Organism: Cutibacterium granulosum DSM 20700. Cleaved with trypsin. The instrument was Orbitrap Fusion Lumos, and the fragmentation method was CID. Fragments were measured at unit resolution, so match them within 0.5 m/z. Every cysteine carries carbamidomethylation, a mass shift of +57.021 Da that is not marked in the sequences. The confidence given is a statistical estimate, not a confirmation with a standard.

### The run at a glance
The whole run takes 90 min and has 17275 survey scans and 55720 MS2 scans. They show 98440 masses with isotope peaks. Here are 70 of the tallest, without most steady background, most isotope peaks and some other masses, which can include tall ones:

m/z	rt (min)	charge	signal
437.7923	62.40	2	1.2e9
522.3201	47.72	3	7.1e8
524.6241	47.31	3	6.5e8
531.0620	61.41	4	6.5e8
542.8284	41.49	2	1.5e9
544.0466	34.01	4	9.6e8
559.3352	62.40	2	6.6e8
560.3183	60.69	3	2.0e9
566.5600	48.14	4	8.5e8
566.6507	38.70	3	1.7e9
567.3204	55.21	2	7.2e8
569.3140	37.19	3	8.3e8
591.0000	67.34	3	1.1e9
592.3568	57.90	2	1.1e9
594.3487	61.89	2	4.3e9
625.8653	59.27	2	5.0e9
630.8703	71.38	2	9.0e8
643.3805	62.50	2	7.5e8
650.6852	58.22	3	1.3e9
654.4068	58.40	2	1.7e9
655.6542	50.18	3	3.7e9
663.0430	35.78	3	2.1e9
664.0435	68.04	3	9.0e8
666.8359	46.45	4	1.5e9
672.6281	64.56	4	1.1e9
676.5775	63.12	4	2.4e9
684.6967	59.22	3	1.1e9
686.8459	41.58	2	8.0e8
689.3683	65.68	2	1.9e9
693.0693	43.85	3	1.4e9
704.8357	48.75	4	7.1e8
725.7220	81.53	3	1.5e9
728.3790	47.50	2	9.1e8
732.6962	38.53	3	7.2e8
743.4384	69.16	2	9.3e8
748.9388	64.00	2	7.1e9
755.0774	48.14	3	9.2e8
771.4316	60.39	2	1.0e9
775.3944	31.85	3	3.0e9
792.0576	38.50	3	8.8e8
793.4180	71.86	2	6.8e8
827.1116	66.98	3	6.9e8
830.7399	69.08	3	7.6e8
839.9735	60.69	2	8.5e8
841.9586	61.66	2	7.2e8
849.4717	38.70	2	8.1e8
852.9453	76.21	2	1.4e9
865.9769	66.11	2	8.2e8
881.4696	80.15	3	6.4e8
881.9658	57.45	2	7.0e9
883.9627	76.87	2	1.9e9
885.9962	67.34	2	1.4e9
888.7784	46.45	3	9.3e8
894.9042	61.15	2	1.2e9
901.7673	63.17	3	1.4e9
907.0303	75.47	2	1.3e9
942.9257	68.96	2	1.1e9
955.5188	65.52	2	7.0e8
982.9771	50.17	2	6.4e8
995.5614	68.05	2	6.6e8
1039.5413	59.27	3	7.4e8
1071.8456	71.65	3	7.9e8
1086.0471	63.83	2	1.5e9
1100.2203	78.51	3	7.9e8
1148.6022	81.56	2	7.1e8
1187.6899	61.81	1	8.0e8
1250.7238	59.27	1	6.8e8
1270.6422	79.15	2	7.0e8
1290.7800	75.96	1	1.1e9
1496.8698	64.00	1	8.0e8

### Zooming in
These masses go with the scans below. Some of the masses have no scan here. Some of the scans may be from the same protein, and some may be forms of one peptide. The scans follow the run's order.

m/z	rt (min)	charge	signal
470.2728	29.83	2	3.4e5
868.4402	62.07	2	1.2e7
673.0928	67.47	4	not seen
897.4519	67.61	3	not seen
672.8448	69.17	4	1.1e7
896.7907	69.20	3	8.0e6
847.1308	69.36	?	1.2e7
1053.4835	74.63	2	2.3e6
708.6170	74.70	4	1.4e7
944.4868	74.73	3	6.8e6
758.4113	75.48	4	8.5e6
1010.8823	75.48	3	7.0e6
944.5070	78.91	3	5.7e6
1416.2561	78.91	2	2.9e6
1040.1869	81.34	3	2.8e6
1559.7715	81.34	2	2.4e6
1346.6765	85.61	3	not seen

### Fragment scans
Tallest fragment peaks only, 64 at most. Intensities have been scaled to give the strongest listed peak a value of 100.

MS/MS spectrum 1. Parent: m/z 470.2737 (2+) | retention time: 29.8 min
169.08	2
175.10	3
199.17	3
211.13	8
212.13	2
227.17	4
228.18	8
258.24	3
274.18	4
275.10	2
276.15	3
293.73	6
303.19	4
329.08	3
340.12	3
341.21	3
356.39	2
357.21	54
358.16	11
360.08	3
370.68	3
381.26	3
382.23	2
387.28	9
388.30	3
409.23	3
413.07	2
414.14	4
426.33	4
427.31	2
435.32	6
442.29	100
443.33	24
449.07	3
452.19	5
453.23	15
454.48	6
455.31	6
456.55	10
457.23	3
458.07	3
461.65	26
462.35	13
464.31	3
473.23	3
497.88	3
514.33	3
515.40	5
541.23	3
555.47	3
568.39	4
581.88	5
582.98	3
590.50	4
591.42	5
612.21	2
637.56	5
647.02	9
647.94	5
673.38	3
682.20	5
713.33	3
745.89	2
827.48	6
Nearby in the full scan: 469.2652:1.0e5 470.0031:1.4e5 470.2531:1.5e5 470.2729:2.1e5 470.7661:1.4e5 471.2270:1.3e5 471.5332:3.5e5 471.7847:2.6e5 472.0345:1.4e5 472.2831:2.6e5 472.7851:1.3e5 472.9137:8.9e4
Top hit: unknown

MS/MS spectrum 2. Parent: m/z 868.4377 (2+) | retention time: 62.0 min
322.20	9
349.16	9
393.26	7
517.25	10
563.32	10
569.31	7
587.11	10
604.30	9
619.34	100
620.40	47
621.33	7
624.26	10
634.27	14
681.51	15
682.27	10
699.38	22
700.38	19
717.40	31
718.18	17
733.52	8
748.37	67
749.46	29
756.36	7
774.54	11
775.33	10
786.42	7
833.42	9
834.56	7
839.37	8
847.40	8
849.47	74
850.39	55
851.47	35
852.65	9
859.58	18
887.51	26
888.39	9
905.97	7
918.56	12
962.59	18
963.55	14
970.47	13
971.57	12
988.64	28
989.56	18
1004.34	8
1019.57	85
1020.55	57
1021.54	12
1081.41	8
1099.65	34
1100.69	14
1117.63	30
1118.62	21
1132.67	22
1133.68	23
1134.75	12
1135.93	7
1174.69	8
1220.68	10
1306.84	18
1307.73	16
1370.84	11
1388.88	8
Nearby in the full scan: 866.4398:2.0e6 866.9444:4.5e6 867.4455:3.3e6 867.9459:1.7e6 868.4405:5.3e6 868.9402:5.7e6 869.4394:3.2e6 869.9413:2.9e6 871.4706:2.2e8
Top hit: GMLQSSLGLTEPEAFR 0.99
Source protein: Transcriptional regulatory protein PdtaR (H641_06613, U1GH08)
Matched peaks:
322.20	9	y2
349.16	9	?
393.26	7	y3
517.25	10	b5
563.32	10	?
569.31	7	?
587.11	10	?
604.30	9	b6
619.34	100	y5
620.40	47	y5+i
621.33	7	?
624.26	10	?
634.27	14	?
681.51	15	?
682.27	10	?
699.38	22	b7-H2O
700.38	19	?
717.40	31	b7
718.18	17	?
733.52	8	?
748.37	67	y6
749.46	29	y6+i
756.36	7	b8-H2O
774.54	11	b8 or y14^2
775.33	10	?
786.42	7	?
833.42	9	?
834.56	7	?
839.37	8	?
847.40	8	?
849.47	74	y7
850.39	55	?
851.47	35	?
852.65	9	?
859.58	18	?
887.51	26	b9
888.39	9	b9+i
905.97	7	?
918.56	12	?
962.59	18	y8
963.55	14	?
970.47	13	b10-H2O
971.57	12	?
988.64	28	b10
989.56	18	b10+i
1004.34	8	?
1019.57	85	y9
1020.55	57	y9+i
1021.54	12	?
1081.41	8	?
1099.65	34	b11-H2O
1100.69	14	b11-H2O+i
1117.63	30	b11
1118.62	21	b11+i
1132.67	22	y10
1133.68	23	?
1134.75	12	?
1135.93	7	?
1174.69	8	?
1220.68	10	?
1306.84	18	y12
1307.73	16	y12+i
1370.84	11	?
1388.88	8	?

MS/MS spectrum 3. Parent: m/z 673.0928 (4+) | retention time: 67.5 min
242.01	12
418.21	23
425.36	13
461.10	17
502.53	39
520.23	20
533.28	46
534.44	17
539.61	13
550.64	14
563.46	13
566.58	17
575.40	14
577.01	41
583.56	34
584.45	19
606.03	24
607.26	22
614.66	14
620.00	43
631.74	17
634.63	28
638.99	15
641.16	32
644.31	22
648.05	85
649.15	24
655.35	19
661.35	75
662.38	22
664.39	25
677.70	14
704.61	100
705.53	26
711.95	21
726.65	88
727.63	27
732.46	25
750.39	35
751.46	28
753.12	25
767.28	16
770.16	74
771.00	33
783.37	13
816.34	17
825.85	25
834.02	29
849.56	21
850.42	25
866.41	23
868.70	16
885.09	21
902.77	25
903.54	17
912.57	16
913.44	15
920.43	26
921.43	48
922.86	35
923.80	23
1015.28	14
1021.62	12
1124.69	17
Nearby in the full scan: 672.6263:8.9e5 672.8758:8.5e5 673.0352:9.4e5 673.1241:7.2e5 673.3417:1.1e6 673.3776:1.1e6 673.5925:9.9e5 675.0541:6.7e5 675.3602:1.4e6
Top hit: AGAHAMIDVSDGLIADLGHIAQN[+0.9840]SGVR 0.95
Source protein: Thiamine-monophosphate kinase (thiL, U1GI31)
Matched peaks:
242.01	12	?
418.21	23	y4
425.36	13	?
461.10	17	?
502.53	39	?
520.23	20	?
533.28	46	y5
534.44	17	y5+i
539.61	13	?
550.64	14	?
563.46	13	b12^2
566.58	17	?
575.40	14	?
577.01	41	y11^2
583.56	34	?
584.45	19	?
606.03	24	?
607.26	22	?
614.66	14	?
620.00	43	b13^2
631.74	17	?
634.63	28	?
638.99	15	?
641.16	32	?
644.31	22	y6-NH3
648.05	85	?
649.15	24	?
655.35	19	?
661.35	75	y6
662.38	22	y6+i
664.39	25	?
677.70	14	?
704.61	100	?
705.53	26	?
711.95	21	?
726.65	88	y14^2
727.63	27	?
732.46	25	y7
750.39	35	?
751.46	28	?
753.12	25	?
767.28	16	b8
770.16	74	?
771.00	33	?
783.37	13	y15^2
816.34	17	?
825.85	25	b17^2
834.02	29	?
849.56	21	?
850.42	25	?
866.41	23	b9
868.70	16	?
885.09	21	?
902.77	25	?
903.54	17	?
912.57	16	y18^2
913.44	15	?
920.43	26	?
921.43	48	?
922.86	35	b19^2
923.80	23	?
1015.28	14	b21^2
1021.62	12	?
1124.69	17	?

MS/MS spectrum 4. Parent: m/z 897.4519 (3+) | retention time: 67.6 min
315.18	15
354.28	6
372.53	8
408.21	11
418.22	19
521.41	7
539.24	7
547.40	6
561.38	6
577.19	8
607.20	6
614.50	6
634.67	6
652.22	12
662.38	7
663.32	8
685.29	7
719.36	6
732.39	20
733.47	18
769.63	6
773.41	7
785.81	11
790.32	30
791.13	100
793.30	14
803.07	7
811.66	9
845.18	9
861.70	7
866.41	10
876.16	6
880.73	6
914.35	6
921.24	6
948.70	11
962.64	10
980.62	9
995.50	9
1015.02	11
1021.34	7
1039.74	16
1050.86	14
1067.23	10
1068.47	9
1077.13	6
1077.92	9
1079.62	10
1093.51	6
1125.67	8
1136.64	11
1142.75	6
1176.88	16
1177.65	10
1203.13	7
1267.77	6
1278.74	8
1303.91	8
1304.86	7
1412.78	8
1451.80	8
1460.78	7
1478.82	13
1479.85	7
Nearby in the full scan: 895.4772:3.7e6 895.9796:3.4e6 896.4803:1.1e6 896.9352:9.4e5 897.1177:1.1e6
Top hit: AGAHAMIDVSDGLIADLGHIAQN[+0.9840]SGVR isolated at M+1 0.80; else AGAHAMIDVSDGLIADLGHIAQ[+0.9840]NSGVR isolated at M+1 0.10
Source protein: Thiamine-monophosphate kinase (thiL, U1GI31)
Matched peaks under the best match:
315.18	15	?
354.28	6	?
372.53	8	?
408.21	11	b5
418.22	19	y4
521.41	7	?
539.24	7	b6
547.40	6	?
561.38	6	?
577.19	8	?
607.20	6	?
614.50	6	?
634.67	6	?
652.22	12	b7
662.38	7	?
663.32	8	?
685.29	7	?
719.36	6	?
732.39	20	y7
733.47	18	?
769.63	6	b16^2
773.41	7	?
785.81	11	?
790.32	30	?
791.13	100	?
793.30	14	?
803.07	7	?
811.66	9	y16^2
845.18	9	?
861.70	7	?
866.41	10	b9
876.16	6	?
880.73	6	?
914.35	6	?
921.24	6	?
948.70	11	?
962.64	10	?
980.62	9	?
995.50	9	?
1015.02	11	b21^2
1021.34	7	?
1039.74	16	?
1050.86	14	?
1067.23	10	y21-H2O^2
1068.47	9	?
1077.13	6	?
1077.92	9	?
1079.62	10	?
1093.51	6	?
1125.67	8	?
1136.64	11	b23^2
1142.75	6	?
1176.88	16	?
1177.65	10	?
1203.13	7	?
1267.77	6	y12
1278.74	8	?
1303.91	8	?
1304.86	7	?
1412.78	8	?
1451.80	8	y14
1460.78	7	?
1478.82	13	?
1479.85	7	?

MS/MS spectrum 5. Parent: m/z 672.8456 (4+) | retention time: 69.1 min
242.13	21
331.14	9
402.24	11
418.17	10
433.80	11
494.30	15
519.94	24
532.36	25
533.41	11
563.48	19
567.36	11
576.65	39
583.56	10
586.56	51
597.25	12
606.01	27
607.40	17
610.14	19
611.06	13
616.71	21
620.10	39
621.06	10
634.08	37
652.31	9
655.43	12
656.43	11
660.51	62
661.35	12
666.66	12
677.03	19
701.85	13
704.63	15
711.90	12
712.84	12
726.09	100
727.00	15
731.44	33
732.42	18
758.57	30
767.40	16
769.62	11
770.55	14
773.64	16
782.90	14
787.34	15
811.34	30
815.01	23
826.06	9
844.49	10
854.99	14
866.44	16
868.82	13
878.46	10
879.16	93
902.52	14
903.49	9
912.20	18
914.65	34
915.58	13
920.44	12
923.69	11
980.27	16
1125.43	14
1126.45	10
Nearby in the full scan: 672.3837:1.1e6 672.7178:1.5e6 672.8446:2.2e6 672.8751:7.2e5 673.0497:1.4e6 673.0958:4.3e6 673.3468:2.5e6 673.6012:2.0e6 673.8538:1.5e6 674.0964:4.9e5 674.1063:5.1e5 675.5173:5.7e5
Against scan 3, this peptide measures about 0.99 Da lighter. Recurring here: scan 3's b8, b9, b12^2, b13^2, b17^2, y4, y11^2 and y18^2.
Top hit: AGAHAMIDVSDGLIADLGHIAQNSGVR 0.99
Source protein: Thiamine-monophosphate kinase (thiL, U1GI31)
Matched peaks:
242.13	21	?
331.14	9	y3
402.24	11	?
418.17	10	y4
433.80	11	b9^2
494.30	15	?
519.94	24	y10^2
532.36	25	y5
533.41	11	y5+i
563.48	19	b12^2
567.36	11	?
576.65	39	y11^2
583.56	10	?
586.56	51	?
597.25	12	?
606.01	27	?
607.40	17	?
610.14	19	?
611.06	13	?
616.71	21	?
620.10	39	b13^2
621.06	10	?
634.08	37	y12^2
652.31	9	b7
655.43	12	?
656.43	11	?
660.51	62	y6
661.35	12	y6+i
666.66	12	?
677.03	19	?
701.85	13	?
704.63	15	?
711.90	12	b15^2
712.84	12	?
726.09	100	y14^2
727.00	15	?
731.44	33	y7
732.42	18	y7+i
758.57	30	?
767.40	16	b8
769.62	11	b16^2
770.55	14	?
773.64	16	?
782.90	14	?
787.34	15	?
811.34	30	y16^2
815.01	23	?
826.06	9	b17^2
844.49	10	y8
854.99	14	?
866.44	16	b9
868.82	13	y17^2
878.46	10	?
879.16	93	?
902.52	14	?
903.49	9	?
912.20	18	y18^2
914.65	34	?
915.58	13	?
920.44	12	?
923.69	11	?
980.27	16	?
1125.43	14	b12
1126.45	10	b12+i

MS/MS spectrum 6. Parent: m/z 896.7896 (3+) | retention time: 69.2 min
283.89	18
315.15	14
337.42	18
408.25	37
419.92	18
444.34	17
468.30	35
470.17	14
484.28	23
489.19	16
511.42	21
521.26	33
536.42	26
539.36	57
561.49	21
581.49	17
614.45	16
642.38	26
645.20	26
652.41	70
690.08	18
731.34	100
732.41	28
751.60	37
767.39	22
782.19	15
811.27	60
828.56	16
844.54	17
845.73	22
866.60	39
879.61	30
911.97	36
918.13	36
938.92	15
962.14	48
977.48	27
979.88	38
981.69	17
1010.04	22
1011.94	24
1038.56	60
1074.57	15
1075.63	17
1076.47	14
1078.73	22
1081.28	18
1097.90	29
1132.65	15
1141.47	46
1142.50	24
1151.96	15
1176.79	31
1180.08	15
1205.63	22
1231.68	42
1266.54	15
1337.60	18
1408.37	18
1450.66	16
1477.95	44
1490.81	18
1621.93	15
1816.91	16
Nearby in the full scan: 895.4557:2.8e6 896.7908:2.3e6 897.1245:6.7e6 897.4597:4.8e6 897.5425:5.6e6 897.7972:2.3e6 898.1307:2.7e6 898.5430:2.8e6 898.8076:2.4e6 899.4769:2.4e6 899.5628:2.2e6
The same neutral mass as scan 5, in a different charge state and at about the same time. Recurring here: scan 5's b7, b8, b9, y7, y8, y16^2 and y18^2.
Top hit: AGAHAMIDVSDGLIADLGHIAQNSGVR 0.99
Source protein: Thiamine-monophosphate kinase (thiL, U1GI31)
Matched peaks:
283.89	18	?
315.15	14	?
337.42	18	?
408.25	37	b5
419.92	18	?
444.34	17	?
468.30	35	?
470.17	14	?
484.28	23	y14^3
489.19	16	?
511.42	21	?
521.26	33	b6-H2O
536.42	26	?
539.36	57	b6
561.49	21	?
581.49	17	?
614.45	16	?
642.38	26	y6-H2O
645.20	26	?
652.41	70	b7
690.08	18	?
731.34	100	y7
732.41	28	y7+i
751.60	37	?
767.39	22	b8
782.19	15	?
811.27	60	y16^2
828.56	16	?
844.54	17	y8
845.73	22	b18-H2O^2
866.60	39	b9
879.61	30	?
911.97	36	y18^2
918.13	36	?
938.92	15	?
962.14	48	?
977.48	27	?
979.88	38	b20^2
981.69	17	y9
1010.04	22	y20-H2O^2
1011.94	24	?
1038.56	60	y10
1074.57	15	?
1075.63	17	y21^2
1076.47	14	?
1078.73	22	?
1081.28	18	?
1097.90	29	?
1132.65	15	?
1141.47	46	y22^2
1142.50	24	?
1151.96	15	?
1176.79	31	y23^2
1180.08	15	b24^2
1205.63	22	?
1231.68	42	?
1266.54	15	?
1337.60	18	y13
1408.37	18	?
1450.66	16	?
1477.95	44	?
1490.81	18	?
1621.93	15	?
1816.91	16	?

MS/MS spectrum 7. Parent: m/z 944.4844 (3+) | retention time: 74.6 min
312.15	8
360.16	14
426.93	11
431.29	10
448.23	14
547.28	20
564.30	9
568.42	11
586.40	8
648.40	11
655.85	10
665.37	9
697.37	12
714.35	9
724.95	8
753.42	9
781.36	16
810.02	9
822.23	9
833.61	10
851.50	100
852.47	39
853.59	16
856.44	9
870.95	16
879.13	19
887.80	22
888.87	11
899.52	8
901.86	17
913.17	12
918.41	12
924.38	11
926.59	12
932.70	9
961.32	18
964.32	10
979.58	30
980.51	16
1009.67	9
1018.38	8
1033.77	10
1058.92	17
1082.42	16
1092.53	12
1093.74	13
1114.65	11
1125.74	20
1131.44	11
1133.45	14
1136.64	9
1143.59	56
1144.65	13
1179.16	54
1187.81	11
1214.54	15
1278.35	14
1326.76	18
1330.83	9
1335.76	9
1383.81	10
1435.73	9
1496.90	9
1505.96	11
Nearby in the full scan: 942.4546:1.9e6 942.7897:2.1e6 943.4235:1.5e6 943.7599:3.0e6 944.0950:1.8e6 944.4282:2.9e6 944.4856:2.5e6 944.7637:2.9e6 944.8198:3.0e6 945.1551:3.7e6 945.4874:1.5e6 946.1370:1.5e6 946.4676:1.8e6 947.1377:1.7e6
Top hit: LGYAAAGLDLLMHGIGWLQPGEGAHQR 0.99
Source protein: Thiamine-monophosphate kinase (thiL, U1GI31)
Matched peaks:
312.15	8	?
360.16	14	?
426.93	11	?
431.29	10	?
448.23	14	?
547.28	20	b6
564.30	9	?
568.42	11	y5
586.40	8	?
648.40	11	?
655.85	10	?
665.37	9	?
697.37	12	y6
714.35	9	?
724.95	8	y13^2
753.42	9	y14^2
781.36	16	?
810.02	9	y23^3
822.23	9	y15^2
833.61	10	y24^3 or y8-H2O
851.50	100	y8
852.47	39	y8+i
853.59	16	?
856.44	9	?
870.95	16	b17^2
879.13	19	?
887.80	22	y16^2
888.87	11	?
899.52	8	?
901.86	17	?
913.17	12	?
918.41	12	?
924.38	11	?
926.59	12	?
932.70	9	?
961.32	18	?
964.32	10	?
979.58	30	y9
980.51	16	y9+i
1009.67	9	?
1018.38	8	?
1033.77	10	?
1058.92	17	?
1082.42	16	?
1092.53	12	y10
1093.74	13	?
1114.65	11	y20^2
1125.74	20	?
1131.44	11	?
1133.45	14	?
1136.64	9	?
1143.59	56	?
1144.65	13	?
1179.16	54	?
1187.81	11	b24-H2O^2
1214.54	15	y23^2
1278.35	14	?
1326.76	18	b13
1330.83	9	?
1335.76	9	y12
1383.81	10	b14
1435.73	9	?
1496.90	9	b15
1505.96	11	y14

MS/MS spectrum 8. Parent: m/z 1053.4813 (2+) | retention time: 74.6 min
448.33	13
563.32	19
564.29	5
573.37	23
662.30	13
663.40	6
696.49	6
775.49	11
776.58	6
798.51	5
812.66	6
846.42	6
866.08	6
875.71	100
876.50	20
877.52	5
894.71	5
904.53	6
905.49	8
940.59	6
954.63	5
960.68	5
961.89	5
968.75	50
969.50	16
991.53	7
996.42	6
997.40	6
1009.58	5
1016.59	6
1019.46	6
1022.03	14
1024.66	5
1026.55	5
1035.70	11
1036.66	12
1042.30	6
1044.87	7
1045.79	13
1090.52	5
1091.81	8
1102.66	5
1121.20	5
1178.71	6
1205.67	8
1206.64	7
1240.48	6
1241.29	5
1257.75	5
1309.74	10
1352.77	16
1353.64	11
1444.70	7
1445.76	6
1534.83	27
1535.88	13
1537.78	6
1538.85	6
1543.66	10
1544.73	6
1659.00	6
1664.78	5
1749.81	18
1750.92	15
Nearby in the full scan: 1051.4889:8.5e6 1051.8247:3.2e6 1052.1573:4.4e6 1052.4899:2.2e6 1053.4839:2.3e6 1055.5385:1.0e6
Top hit: AVWPDGQFDADELVDWSR 0.99
Source protein: Cell division protein DedD (L860_00815, A0A9X5LVQ7)
Matched peaks:
448.33	13	y3
563.32	19	y4
564.29	5	y4+i
573.37	23	?
662.30	13	y5
663.40	6	y5+i
696.49	6	?
775.49	11	y6
776.58	6	y6+i
798.51	5	?
812.66	6	?
846.42	6	?
866.08	6	?
875.71	100	y15^2
876.50	20	?
877.52	5	?
894.71	5	?
904.53	6	y7
905.49	8	?
940.59	6	?
954.63	5	?
960.68	5	?
961.89	5	?
968.75	50	y16^2
969.50	16	?
991.53	7	?
996.42	6	?
997.40	6	?
1009.58	5	?
1016.59	6	b9
1019.46	6	y8
1022.03	14	?
1024.66	5	?
1026.55	5	?
1035.70	11	?
1036.66	12	?
1042.30	6	?
1044.87	7	?
1045.79	13	?
1090.52	5	y9
1091.81	8	?
1102.66	5	?
1121.20	5	?
1178.71	6	?
1205.67	8	y10
1206.64	7	?
1240.48	6	?
1241.29	5	?
1257.75	5	?
1309.74	10	?
1352.77	16	y11
1353.64	11	y11+i
1444.70	7	b13
1445.76	6	b13+i
1534.83	27	?
1535.88	13	?
1537.78	6	y13
1538.85	6	y13+i
1543.66	10	b14
1544.73	6	b14+i
1659.00	6	?
1664.78	5	?
1749.81	18	y15
1750.92	15	y15+i

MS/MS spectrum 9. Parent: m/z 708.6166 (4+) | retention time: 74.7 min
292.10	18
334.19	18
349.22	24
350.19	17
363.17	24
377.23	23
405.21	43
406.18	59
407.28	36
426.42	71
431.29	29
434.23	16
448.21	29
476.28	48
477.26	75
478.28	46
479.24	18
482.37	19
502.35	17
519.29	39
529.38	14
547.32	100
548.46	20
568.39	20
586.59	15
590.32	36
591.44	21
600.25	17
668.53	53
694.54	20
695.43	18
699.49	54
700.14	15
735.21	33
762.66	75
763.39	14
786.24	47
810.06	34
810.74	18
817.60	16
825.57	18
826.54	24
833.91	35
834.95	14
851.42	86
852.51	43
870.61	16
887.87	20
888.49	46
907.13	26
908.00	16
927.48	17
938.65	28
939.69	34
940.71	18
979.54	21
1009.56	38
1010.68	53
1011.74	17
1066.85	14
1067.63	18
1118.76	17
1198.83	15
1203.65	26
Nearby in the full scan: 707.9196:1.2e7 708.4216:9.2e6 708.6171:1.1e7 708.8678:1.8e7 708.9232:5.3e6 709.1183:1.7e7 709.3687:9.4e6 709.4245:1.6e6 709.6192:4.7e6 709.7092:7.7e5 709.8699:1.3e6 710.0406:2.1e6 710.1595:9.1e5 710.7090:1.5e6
Same neutral mass as scan 7, in a different charge state and at about the same time. Shared peaks include scan 7's b6, b17^2, y5, y8, y9 and y23^3.
Top hit: LGYAAAGLDLLMHGIGWLQPGEGAHQR 0.99
Source protein: Thiamine-monophosphate kinase (thiL, U1GI31)
Matched peaks:
292.10	18	?
334.19	18	b3
349.22	24	y6^2
350.19	17	?
363.17	24	?
377.23	23	?
405.21	43	b4
406.18	59	?
407.28	36	?
426.42	71	y8^2
431.29	29	?
434.23	16	?
448.21	29	?
476.28	48	b5
477.26	75	?
478.28	46	?
479.24	18	?
482.37	19	?
502.35	17	?
519.29	39	?
529.38	14	b6-H2O
547.32	100	b6
548.46	20	b6+i
568.39	20	y5
586.59	15	?
590.32	36	?
591.44	21	?
600.25	17	?
668.53	53	y12^2
694.54	20	?
695.43	18	?
699.49	54	?
700.14	15	?
735.21	33	?
762.66	75	y21^3
763.39	14	?
786.24	47	y22^3
810.06	34	y23^3
810.74	18	?
817.60	16	?
825.57	18	?
826.54	24	?
833.91	35	?
834.95	14	?
851.42	86	y8
852.51	43	y8+i
870.61	16	b17^2
887.87	20	y16^2 or y25^3
888.49	46	?
907.13	26	y26^3
908.00	16	?
927.48	17	b10-H2O or b18^2
938.65	28	?
939.69	34	?
940.71	18	?
979.54	21	y9
1009.56	38	?
1010.68	53	?
1011.74	17	?
1066.85	14	?
1067.63	18	?
1118.76	17	?
1198.83	15	?
1203.65	26	?

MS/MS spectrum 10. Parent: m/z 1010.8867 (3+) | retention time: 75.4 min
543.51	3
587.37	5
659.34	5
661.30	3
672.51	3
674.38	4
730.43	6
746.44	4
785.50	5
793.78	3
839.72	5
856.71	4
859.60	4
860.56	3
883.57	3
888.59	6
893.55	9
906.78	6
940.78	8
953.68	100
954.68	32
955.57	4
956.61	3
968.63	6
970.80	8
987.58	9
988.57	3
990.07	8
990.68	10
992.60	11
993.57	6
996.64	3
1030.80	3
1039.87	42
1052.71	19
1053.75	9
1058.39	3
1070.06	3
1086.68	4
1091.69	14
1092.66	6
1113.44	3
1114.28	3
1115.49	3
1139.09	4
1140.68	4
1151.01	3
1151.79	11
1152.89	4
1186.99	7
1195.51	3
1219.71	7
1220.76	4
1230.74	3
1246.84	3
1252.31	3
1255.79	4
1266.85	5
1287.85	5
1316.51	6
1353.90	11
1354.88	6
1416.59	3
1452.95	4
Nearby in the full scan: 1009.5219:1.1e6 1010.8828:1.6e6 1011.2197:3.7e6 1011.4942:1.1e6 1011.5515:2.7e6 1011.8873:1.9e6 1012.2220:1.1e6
Top hit: AKEAGAMAYVVKPFDVSDVVPAIEIALAR 0.99
Source protein: Transcriptional regulatory protein PdtaR (H641_06613, U1GH08)
Matched peaks:
543.51	3	y5
587.37	5	?
659.34	5	b7
661.30	3	?
672.51	3	y6
674.38	4	?
730.43	6	b8
746.44	4	?
785.50	5	y7
793.78	3	?
839.72	5	?
856.71	4	y8
859.60	4	?
860.56	3	?
883.57	3	?
888.59	6	?
893.55	9	b9
906.78	6	y17^2
940.78	8	?
953.68	100	y9
954.68	32	y9+i
955.57	4	?
956.61	3	?
968.63	6	?
970.80	8	y18^2
987.58	9	y28^3
988.57	3	?
990.07	8	b19^2
990.68	10	?
992.60	11	b10
993.57	6	b10+i
996.64	3	?
1030.80	3	?
1039.87	42	b20^2
1052.71	19	y10
1053.75	9	y10+i
1058.39	3	?
1070.06	3	?
1086.68	4	?
1091.69	14	b11
1092.66	6	b11+i
1113.44	3	?
1114.28	3	?
1115.49	3	?
1139.09	4	?
1140.68	4	?
1151.01	3	?
1151.79	11	y11
1152.89	4	y11+i
1186.99	7	?
1195.51	3	?
1219.71	7	b12
1220.76	4	b12+i
1230.74	3	?
1246.84	3	?
1252.31	3	y23^2
1255.79	4	?
1266.85	5	y12
1287.85	5	y24^2
1316.51	6	?
1353.90	11	y13
1354.88	6	y13+i
1416.59	3	?
1452.95	4	y14

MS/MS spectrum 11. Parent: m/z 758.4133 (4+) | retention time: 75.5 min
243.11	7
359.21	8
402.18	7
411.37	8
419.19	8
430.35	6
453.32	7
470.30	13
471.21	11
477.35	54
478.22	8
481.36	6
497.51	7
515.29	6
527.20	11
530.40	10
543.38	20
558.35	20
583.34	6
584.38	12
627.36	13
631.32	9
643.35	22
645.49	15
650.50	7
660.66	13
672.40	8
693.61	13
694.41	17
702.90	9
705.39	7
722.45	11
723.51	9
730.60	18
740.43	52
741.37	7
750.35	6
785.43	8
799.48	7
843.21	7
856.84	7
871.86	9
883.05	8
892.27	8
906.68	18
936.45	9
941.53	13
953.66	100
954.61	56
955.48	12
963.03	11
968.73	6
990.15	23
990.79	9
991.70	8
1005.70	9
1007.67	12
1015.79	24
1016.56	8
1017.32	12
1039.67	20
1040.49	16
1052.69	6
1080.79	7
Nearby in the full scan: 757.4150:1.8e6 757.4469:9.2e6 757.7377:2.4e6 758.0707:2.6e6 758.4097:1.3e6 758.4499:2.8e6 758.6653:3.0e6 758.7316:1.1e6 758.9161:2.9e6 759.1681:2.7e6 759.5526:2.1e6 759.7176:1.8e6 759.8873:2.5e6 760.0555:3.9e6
The same neutral mass as scan 10, at another charge and at about the same time. Shared peaks include that scan's b19^2, b20^2, y5, y6, y7, y9, y10 and y17^2.
Top hit: AKEAGAMAYVVKPFDVSDVVPAIEIALAR 0.90
Source protein: Transcriptional regulatory protein PdtaR (H641_06613, U1GH08)
Matched peaks:
243.11	7	?
359.21	8	y3
402.18	7	?
411.37	8	?
419.19	8	?
430.35	6	y4
453.32	7	?
470.30	13	?
471.21	11	?
477.35	54	y9^2
478.22	8	?
481.36	6	?
497.51	7	?
515.29	6	?
527.20	11	b15^3 or y10^2
530.40	10	?
543.38	20	y5
558.35	20	?
583.34	6	?
584.38	12	?
627.36	13	?
631.32	9	?
643.35	22	?
645.49	15	?
650.50	7	?
660.66	13	b19^3
672.40	8	y6
693.61	13	b20^3
694.41	17	?
702.90	9	?
705.39	7	?
722.45	11	?
723.51	9	?
730.60	18	b8
740.43	52	?
741.37	7	?
750.35	6	?
785.43	8	y7
799.48	7	?
843.21	7	?
856.84	7	?
871.86	9	?
883.05	8	b17^2
892.27	8	?
906.68	18	y17^2
936.45	9	?
941.53	13	?
953.66	100	y9
954.61	56	y9+i
955.48	12	?
963.03	11	?
968.73	6	?
990.15	23	b19^2
990.79	9	?
991.70	8	?
1005.70	9	?
1007.67	12	?
1015.79	24	?
1016.56	8	?
1017.32	12	?
1039.67	20	b20^2
1040.49	16	?
1052.69	6	y10
1080.79	7	?

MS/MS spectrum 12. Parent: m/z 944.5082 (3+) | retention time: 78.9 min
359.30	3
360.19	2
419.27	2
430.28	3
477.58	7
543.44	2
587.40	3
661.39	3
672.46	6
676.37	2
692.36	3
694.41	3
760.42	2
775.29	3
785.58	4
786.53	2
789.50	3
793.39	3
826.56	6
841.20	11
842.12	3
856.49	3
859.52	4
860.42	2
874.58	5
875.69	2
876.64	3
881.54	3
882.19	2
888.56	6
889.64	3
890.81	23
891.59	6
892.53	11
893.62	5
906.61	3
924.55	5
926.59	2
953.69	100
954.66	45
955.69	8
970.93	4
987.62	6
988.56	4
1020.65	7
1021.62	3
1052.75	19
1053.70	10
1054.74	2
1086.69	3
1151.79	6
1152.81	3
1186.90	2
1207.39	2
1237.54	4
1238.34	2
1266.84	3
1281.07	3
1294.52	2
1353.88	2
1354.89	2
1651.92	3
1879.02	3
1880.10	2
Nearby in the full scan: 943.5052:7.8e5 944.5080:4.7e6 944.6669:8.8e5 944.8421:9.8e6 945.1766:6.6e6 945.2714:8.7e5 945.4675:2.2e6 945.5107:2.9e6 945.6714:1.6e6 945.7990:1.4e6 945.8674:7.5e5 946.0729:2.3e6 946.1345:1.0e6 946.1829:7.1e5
Against scan 11, this peptide measures about 199.12 Da lighter. The peaks in common include that scan's y4, y5, y6, y7, y9, y9^2, y10 and y17^2. Moved by the same mass, divided by the ion's charge: that scan's b19^2 to 890.81 (b17^2 here).
Top hit: EAGAMAYVVKPFDVSDVVPAIEIALAR 0.99
Source protein: Transcriptional regulatory protein PdtaR (H641_06613, U1GH08)
Matched peaks:
359.30	3	y3
360.19	2	?
419.27	2	?
430.28	3	y4
477.58	7	y9^2
543.44	2	y5
587.40	3	?
661.39	3	?
672.46	6	y6
676.37	2	b7-H2O
692.36	3	?
694.41	3	b7
760.42	2	?
775.29	3	?
785.58	4	y7
786.53	2	y7+i
789.50	3	?
793.39	3	b8
826.56	6	?
841.20	11	b16^2
842.12	3	?
856.49	3	y8
859.52	4	?
860.42	2	?
874.58	5	b9-H2O
875.69	2	b9-H2O+i
876.64	3	?
881.54	3	b17-H2O^2
882.19	2	?
888.56	6	?
889.64	3	?
890.81	23	b17^2
891.59	6	?
892.53	11	b9
893.62	5	b9+i
906.61	3	y17^2
924.55	5	?
926.59	2	?
953.69	100	y9
954.66	45	y9+i
955.69	8	?
970.93	4	?
987.62	6	?
988.56	4	?
1020.65	7	b10
1021.62	3	b10+i
1052.75	19	y10
1053.70	10	y10+i
1054.74	2	?
1086.69	3	?
1151.79	6	y11
1152.81	3	y11+i
1186.90	2	y22^2
1207.39	2	?
1237.54	4	?
1238.34	2	?
1266.84	3	y12
1281.07	3	?
1294.52	2	?
1353.88	2	y13
1354.89	2	y13+i
1651.92	3	?
1879.02	3	b18
1880.10	2	b18+i

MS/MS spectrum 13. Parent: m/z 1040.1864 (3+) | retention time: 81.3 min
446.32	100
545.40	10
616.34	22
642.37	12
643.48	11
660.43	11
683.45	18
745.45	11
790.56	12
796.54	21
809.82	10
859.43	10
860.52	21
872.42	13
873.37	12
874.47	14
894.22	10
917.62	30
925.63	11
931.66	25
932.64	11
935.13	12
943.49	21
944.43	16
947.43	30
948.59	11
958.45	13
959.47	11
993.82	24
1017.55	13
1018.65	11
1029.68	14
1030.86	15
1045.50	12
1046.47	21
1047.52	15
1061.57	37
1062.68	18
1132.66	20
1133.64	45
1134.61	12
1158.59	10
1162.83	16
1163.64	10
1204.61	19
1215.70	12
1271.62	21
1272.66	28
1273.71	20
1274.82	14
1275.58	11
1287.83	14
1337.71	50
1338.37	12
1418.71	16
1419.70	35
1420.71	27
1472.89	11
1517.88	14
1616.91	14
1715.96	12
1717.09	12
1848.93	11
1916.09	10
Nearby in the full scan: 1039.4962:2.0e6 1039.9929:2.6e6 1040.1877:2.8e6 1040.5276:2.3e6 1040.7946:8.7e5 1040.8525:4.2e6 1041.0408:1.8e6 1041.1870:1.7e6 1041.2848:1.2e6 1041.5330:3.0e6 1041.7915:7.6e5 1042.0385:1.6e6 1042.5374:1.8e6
Top hit: LDLVELLEDQGYEVVAQASDGEEAVSLAR 0.99
Source protein: Transcriptional regulatory protein PdtaR (H641_06613, U1GH08)
Matched peaks:
446.32	100	y4
545.40	10	y5
616.34	22	y6
642.37	12	?
643.48	11	?
660.43	11	?
683.45	18	b6
745.45	11	y7
790.56	12	?
796.54	21	b7
809.82	10	?
859.43	10	?
860.52	21	?
872.42	13	?
873.37	12	?
874.47	14	y8
894.22	10	b16^2
917.62	30	?
925.63	11	b8
931.66	25	y9
932.64	11	y9+i
935.13	12	?
943.49	21	?
944.43	16	?
947.43	30	y18^2
948.59	11	?
958.45	13	?
959.47	11	?
993.82	24	b18^2
1017.55	13	?
1018.65	11	?
1029.68	14	?
1030.86	15	?
1045.50	12	?
1046.47	21	y10
1047.52	15	y10+i
1061.57	37	?
1062.68	18	?
1132.66	20	?
1133.64	45	y11
1134.61	12	y11+i
1158.59	10	?
1162.83	16	?
1163.64	10	?
1204.61	19	y12
1215.70	12	?
1271.62	21	?
1272.66	28	?
1273.71	20	?
1274.82	14	?
1275.58	11	?
1287.83	14	b24^2
1337.71	50	?
1338.37	12	?
1418.71	16	?
1419.70	35	?
1420.71	27	?
1472.89	11	b28^2
1517.88	14	b13
1616.91	14	b14
1715.96	12	b15
1717.09	12	b15+i
1848.93	11	?
1916.09	10	?

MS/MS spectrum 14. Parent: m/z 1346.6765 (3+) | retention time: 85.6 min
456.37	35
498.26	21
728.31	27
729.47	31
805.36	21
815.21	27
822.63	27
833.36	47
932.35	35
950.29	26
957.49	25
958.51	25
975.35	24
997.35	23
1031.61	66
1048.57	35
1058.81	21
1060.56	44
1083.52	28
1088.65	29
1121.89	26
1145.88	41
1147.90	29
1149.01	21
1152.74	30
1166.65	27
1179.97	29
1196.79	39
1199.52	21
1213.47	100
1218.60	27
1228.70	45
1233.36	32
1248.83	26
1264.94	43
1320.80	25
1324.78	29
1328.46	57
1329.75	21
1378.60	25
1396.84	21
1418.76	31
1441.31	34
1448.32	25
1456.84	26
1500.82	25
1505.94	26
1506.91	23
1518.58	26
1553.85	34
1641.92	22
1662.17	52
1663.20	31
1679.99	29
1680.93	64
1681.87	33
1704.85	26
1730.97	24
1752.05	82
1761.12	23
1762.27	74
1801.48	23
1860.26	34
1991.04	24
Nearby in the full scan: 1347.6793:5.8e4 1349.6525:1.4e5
Top hit: LGYAAAGLDLLMHGIGWLQPGEGAHQRGFDGSTADAARR isolated at M+2 0.60; else another sequence or form 0.40
Source protein: Thiamine-monophosphate kinase (thiL, U1GI31), if the peptide is right
Matched peaks:
456.37	35	?
498.26	21	?
728.31	27	?
729.47	31	?
805.36	21	?
815.21	27	?
822.63	27	?
833.36	47	?
932.35	35	?
950.29	26	?
957.49	25	b28^3
958.51	25	?
975.35	24	?
997.35	23	?
1031.61	66	y29^3
1048.57	35	?
1058.81	21	?
1060.56	44	?
1083.52	28	y21-H2O^2
1088.65	29	?
1121.89	26	?
1145.88	41	?
1147.90	29	?
1149.01	21	?
1152.74	30	?
1166.65	27	y11
1179.97	29	?
1196.79	39	b24^2
1199.52	21	?
1213.47	100	?
1218.60	27	?
1228.70	45	?
1233.36	32	?
1248.83	26	?
1264.94	43	b25^2
1320.80	25	?
1324.78	29	?
1328.46	57	?
1329.75	21	?
1378.60	25	?
1396.84	21	?
1418.76	31	?
1441.31	34	?
1448.32	25	?
1456.84	26	?
1500.82	25	?
1505.94	26	?
1506.91	23	?
1518.58	26	?
1553.85	34	b16
1641.92	22	?
1662.17	52	?
1663.20	31	?
1679.99	29	?
1680.93	64	?
1681.87	33	?
1704.85	26	?
1730.97	24	?
1752.05	82	?
1761.12	23	?
1762.27	74	?
1801.48	23	?
1860.26	34	?
1991.04	24	?

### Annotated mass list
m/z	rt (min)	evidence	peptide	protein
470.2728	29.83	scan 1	unassigned	-
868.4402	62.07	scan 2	GMLQSSLGLTEPEAFR	Transcriptional regulatory protein PdtaR (U1GH08)
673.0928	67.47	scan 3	AGAHAMIDVSDGLIADLGHIAQN[+0.9840]SGVR	thiL
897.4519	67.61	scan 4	AGAHAMIDVSDGLIADLGHIAQN[+0.9840]SGVR isolated at M+1 (uncertain)	thiL
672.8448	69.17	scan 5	AGAHAMIDVSDGLIADLGHIAQNSGVR	thiL
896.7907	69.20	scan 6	AGAHAMIDVSDGLIADLGHIAQNSGVR	thiL
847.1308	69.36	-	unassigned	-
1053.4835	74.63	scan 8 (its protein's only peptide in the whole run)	AVWPDGQFDADELVDWSR	Cell division protein DedD (A0A9X5LVQ7) (rests on one peptide)
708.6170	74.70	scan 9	LGYAAAGLDLLMHGIGWLQPGEGAHQR	thiL
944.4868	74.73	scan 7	LGYAAAGLDLLMHGIGWLQPGEGAHQR	thiL
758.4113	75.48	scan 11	AKEAGAMAYVVKPFDVSDVVPAIEIALAR	Transcriptional regulatory protein PdtaR (U1GH08)
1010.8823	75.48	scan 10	AKEAGAMAYVVKPFDVSDVVPAIEIALAR	Transcriptional regulatory protein PdtaR (U1GH08)
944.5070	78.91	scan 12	EAGAMAYVVKPFDVSDVVPAIEIALAR	Transcriptional regulatory protein PdtaR (U1GH08)
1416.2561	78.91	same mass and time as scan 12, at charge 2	EAGAMAYVVKPFDVSDVVPAIEIALAR	Transcriptional regulatory protein PdtaR (U1GH08)
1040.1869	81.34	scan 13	LDLVELLEDQGYEVVAQASDGEEAVSLAR	Transcriptional regulatory protein PdtaR (U1GH08)
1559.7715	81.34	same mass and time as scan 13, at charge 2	LDLVELLEDQGYEVVAQASDGEEAVSLAR	Transcriptional regulatory protein PdtaR (U1GH08)
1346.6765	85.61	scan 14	LGYAAAGLDLLMHGIGWLQPGEGAHQRGFDGSTADAARR isolated at M+2 (uncertain)	thiL, if the peptide is right

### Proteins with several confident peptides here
- Scans 2, 10, 11, 12 and 13: 4 peptides of Transcriptional regulatory protein PdtaR (H641_06613, U1GH08). These scans cover residues 34-62, 110-138 and 167-182 of its 208 residues.
- Scans 3, 4, 5, 6, 7 and 9: 2 peptides of Thiamine-monophosphate kinase (thiL, U1GI31). These scans cover residues 167-193 and 236-262 of its 356 residues. Scan 14 may belong here too.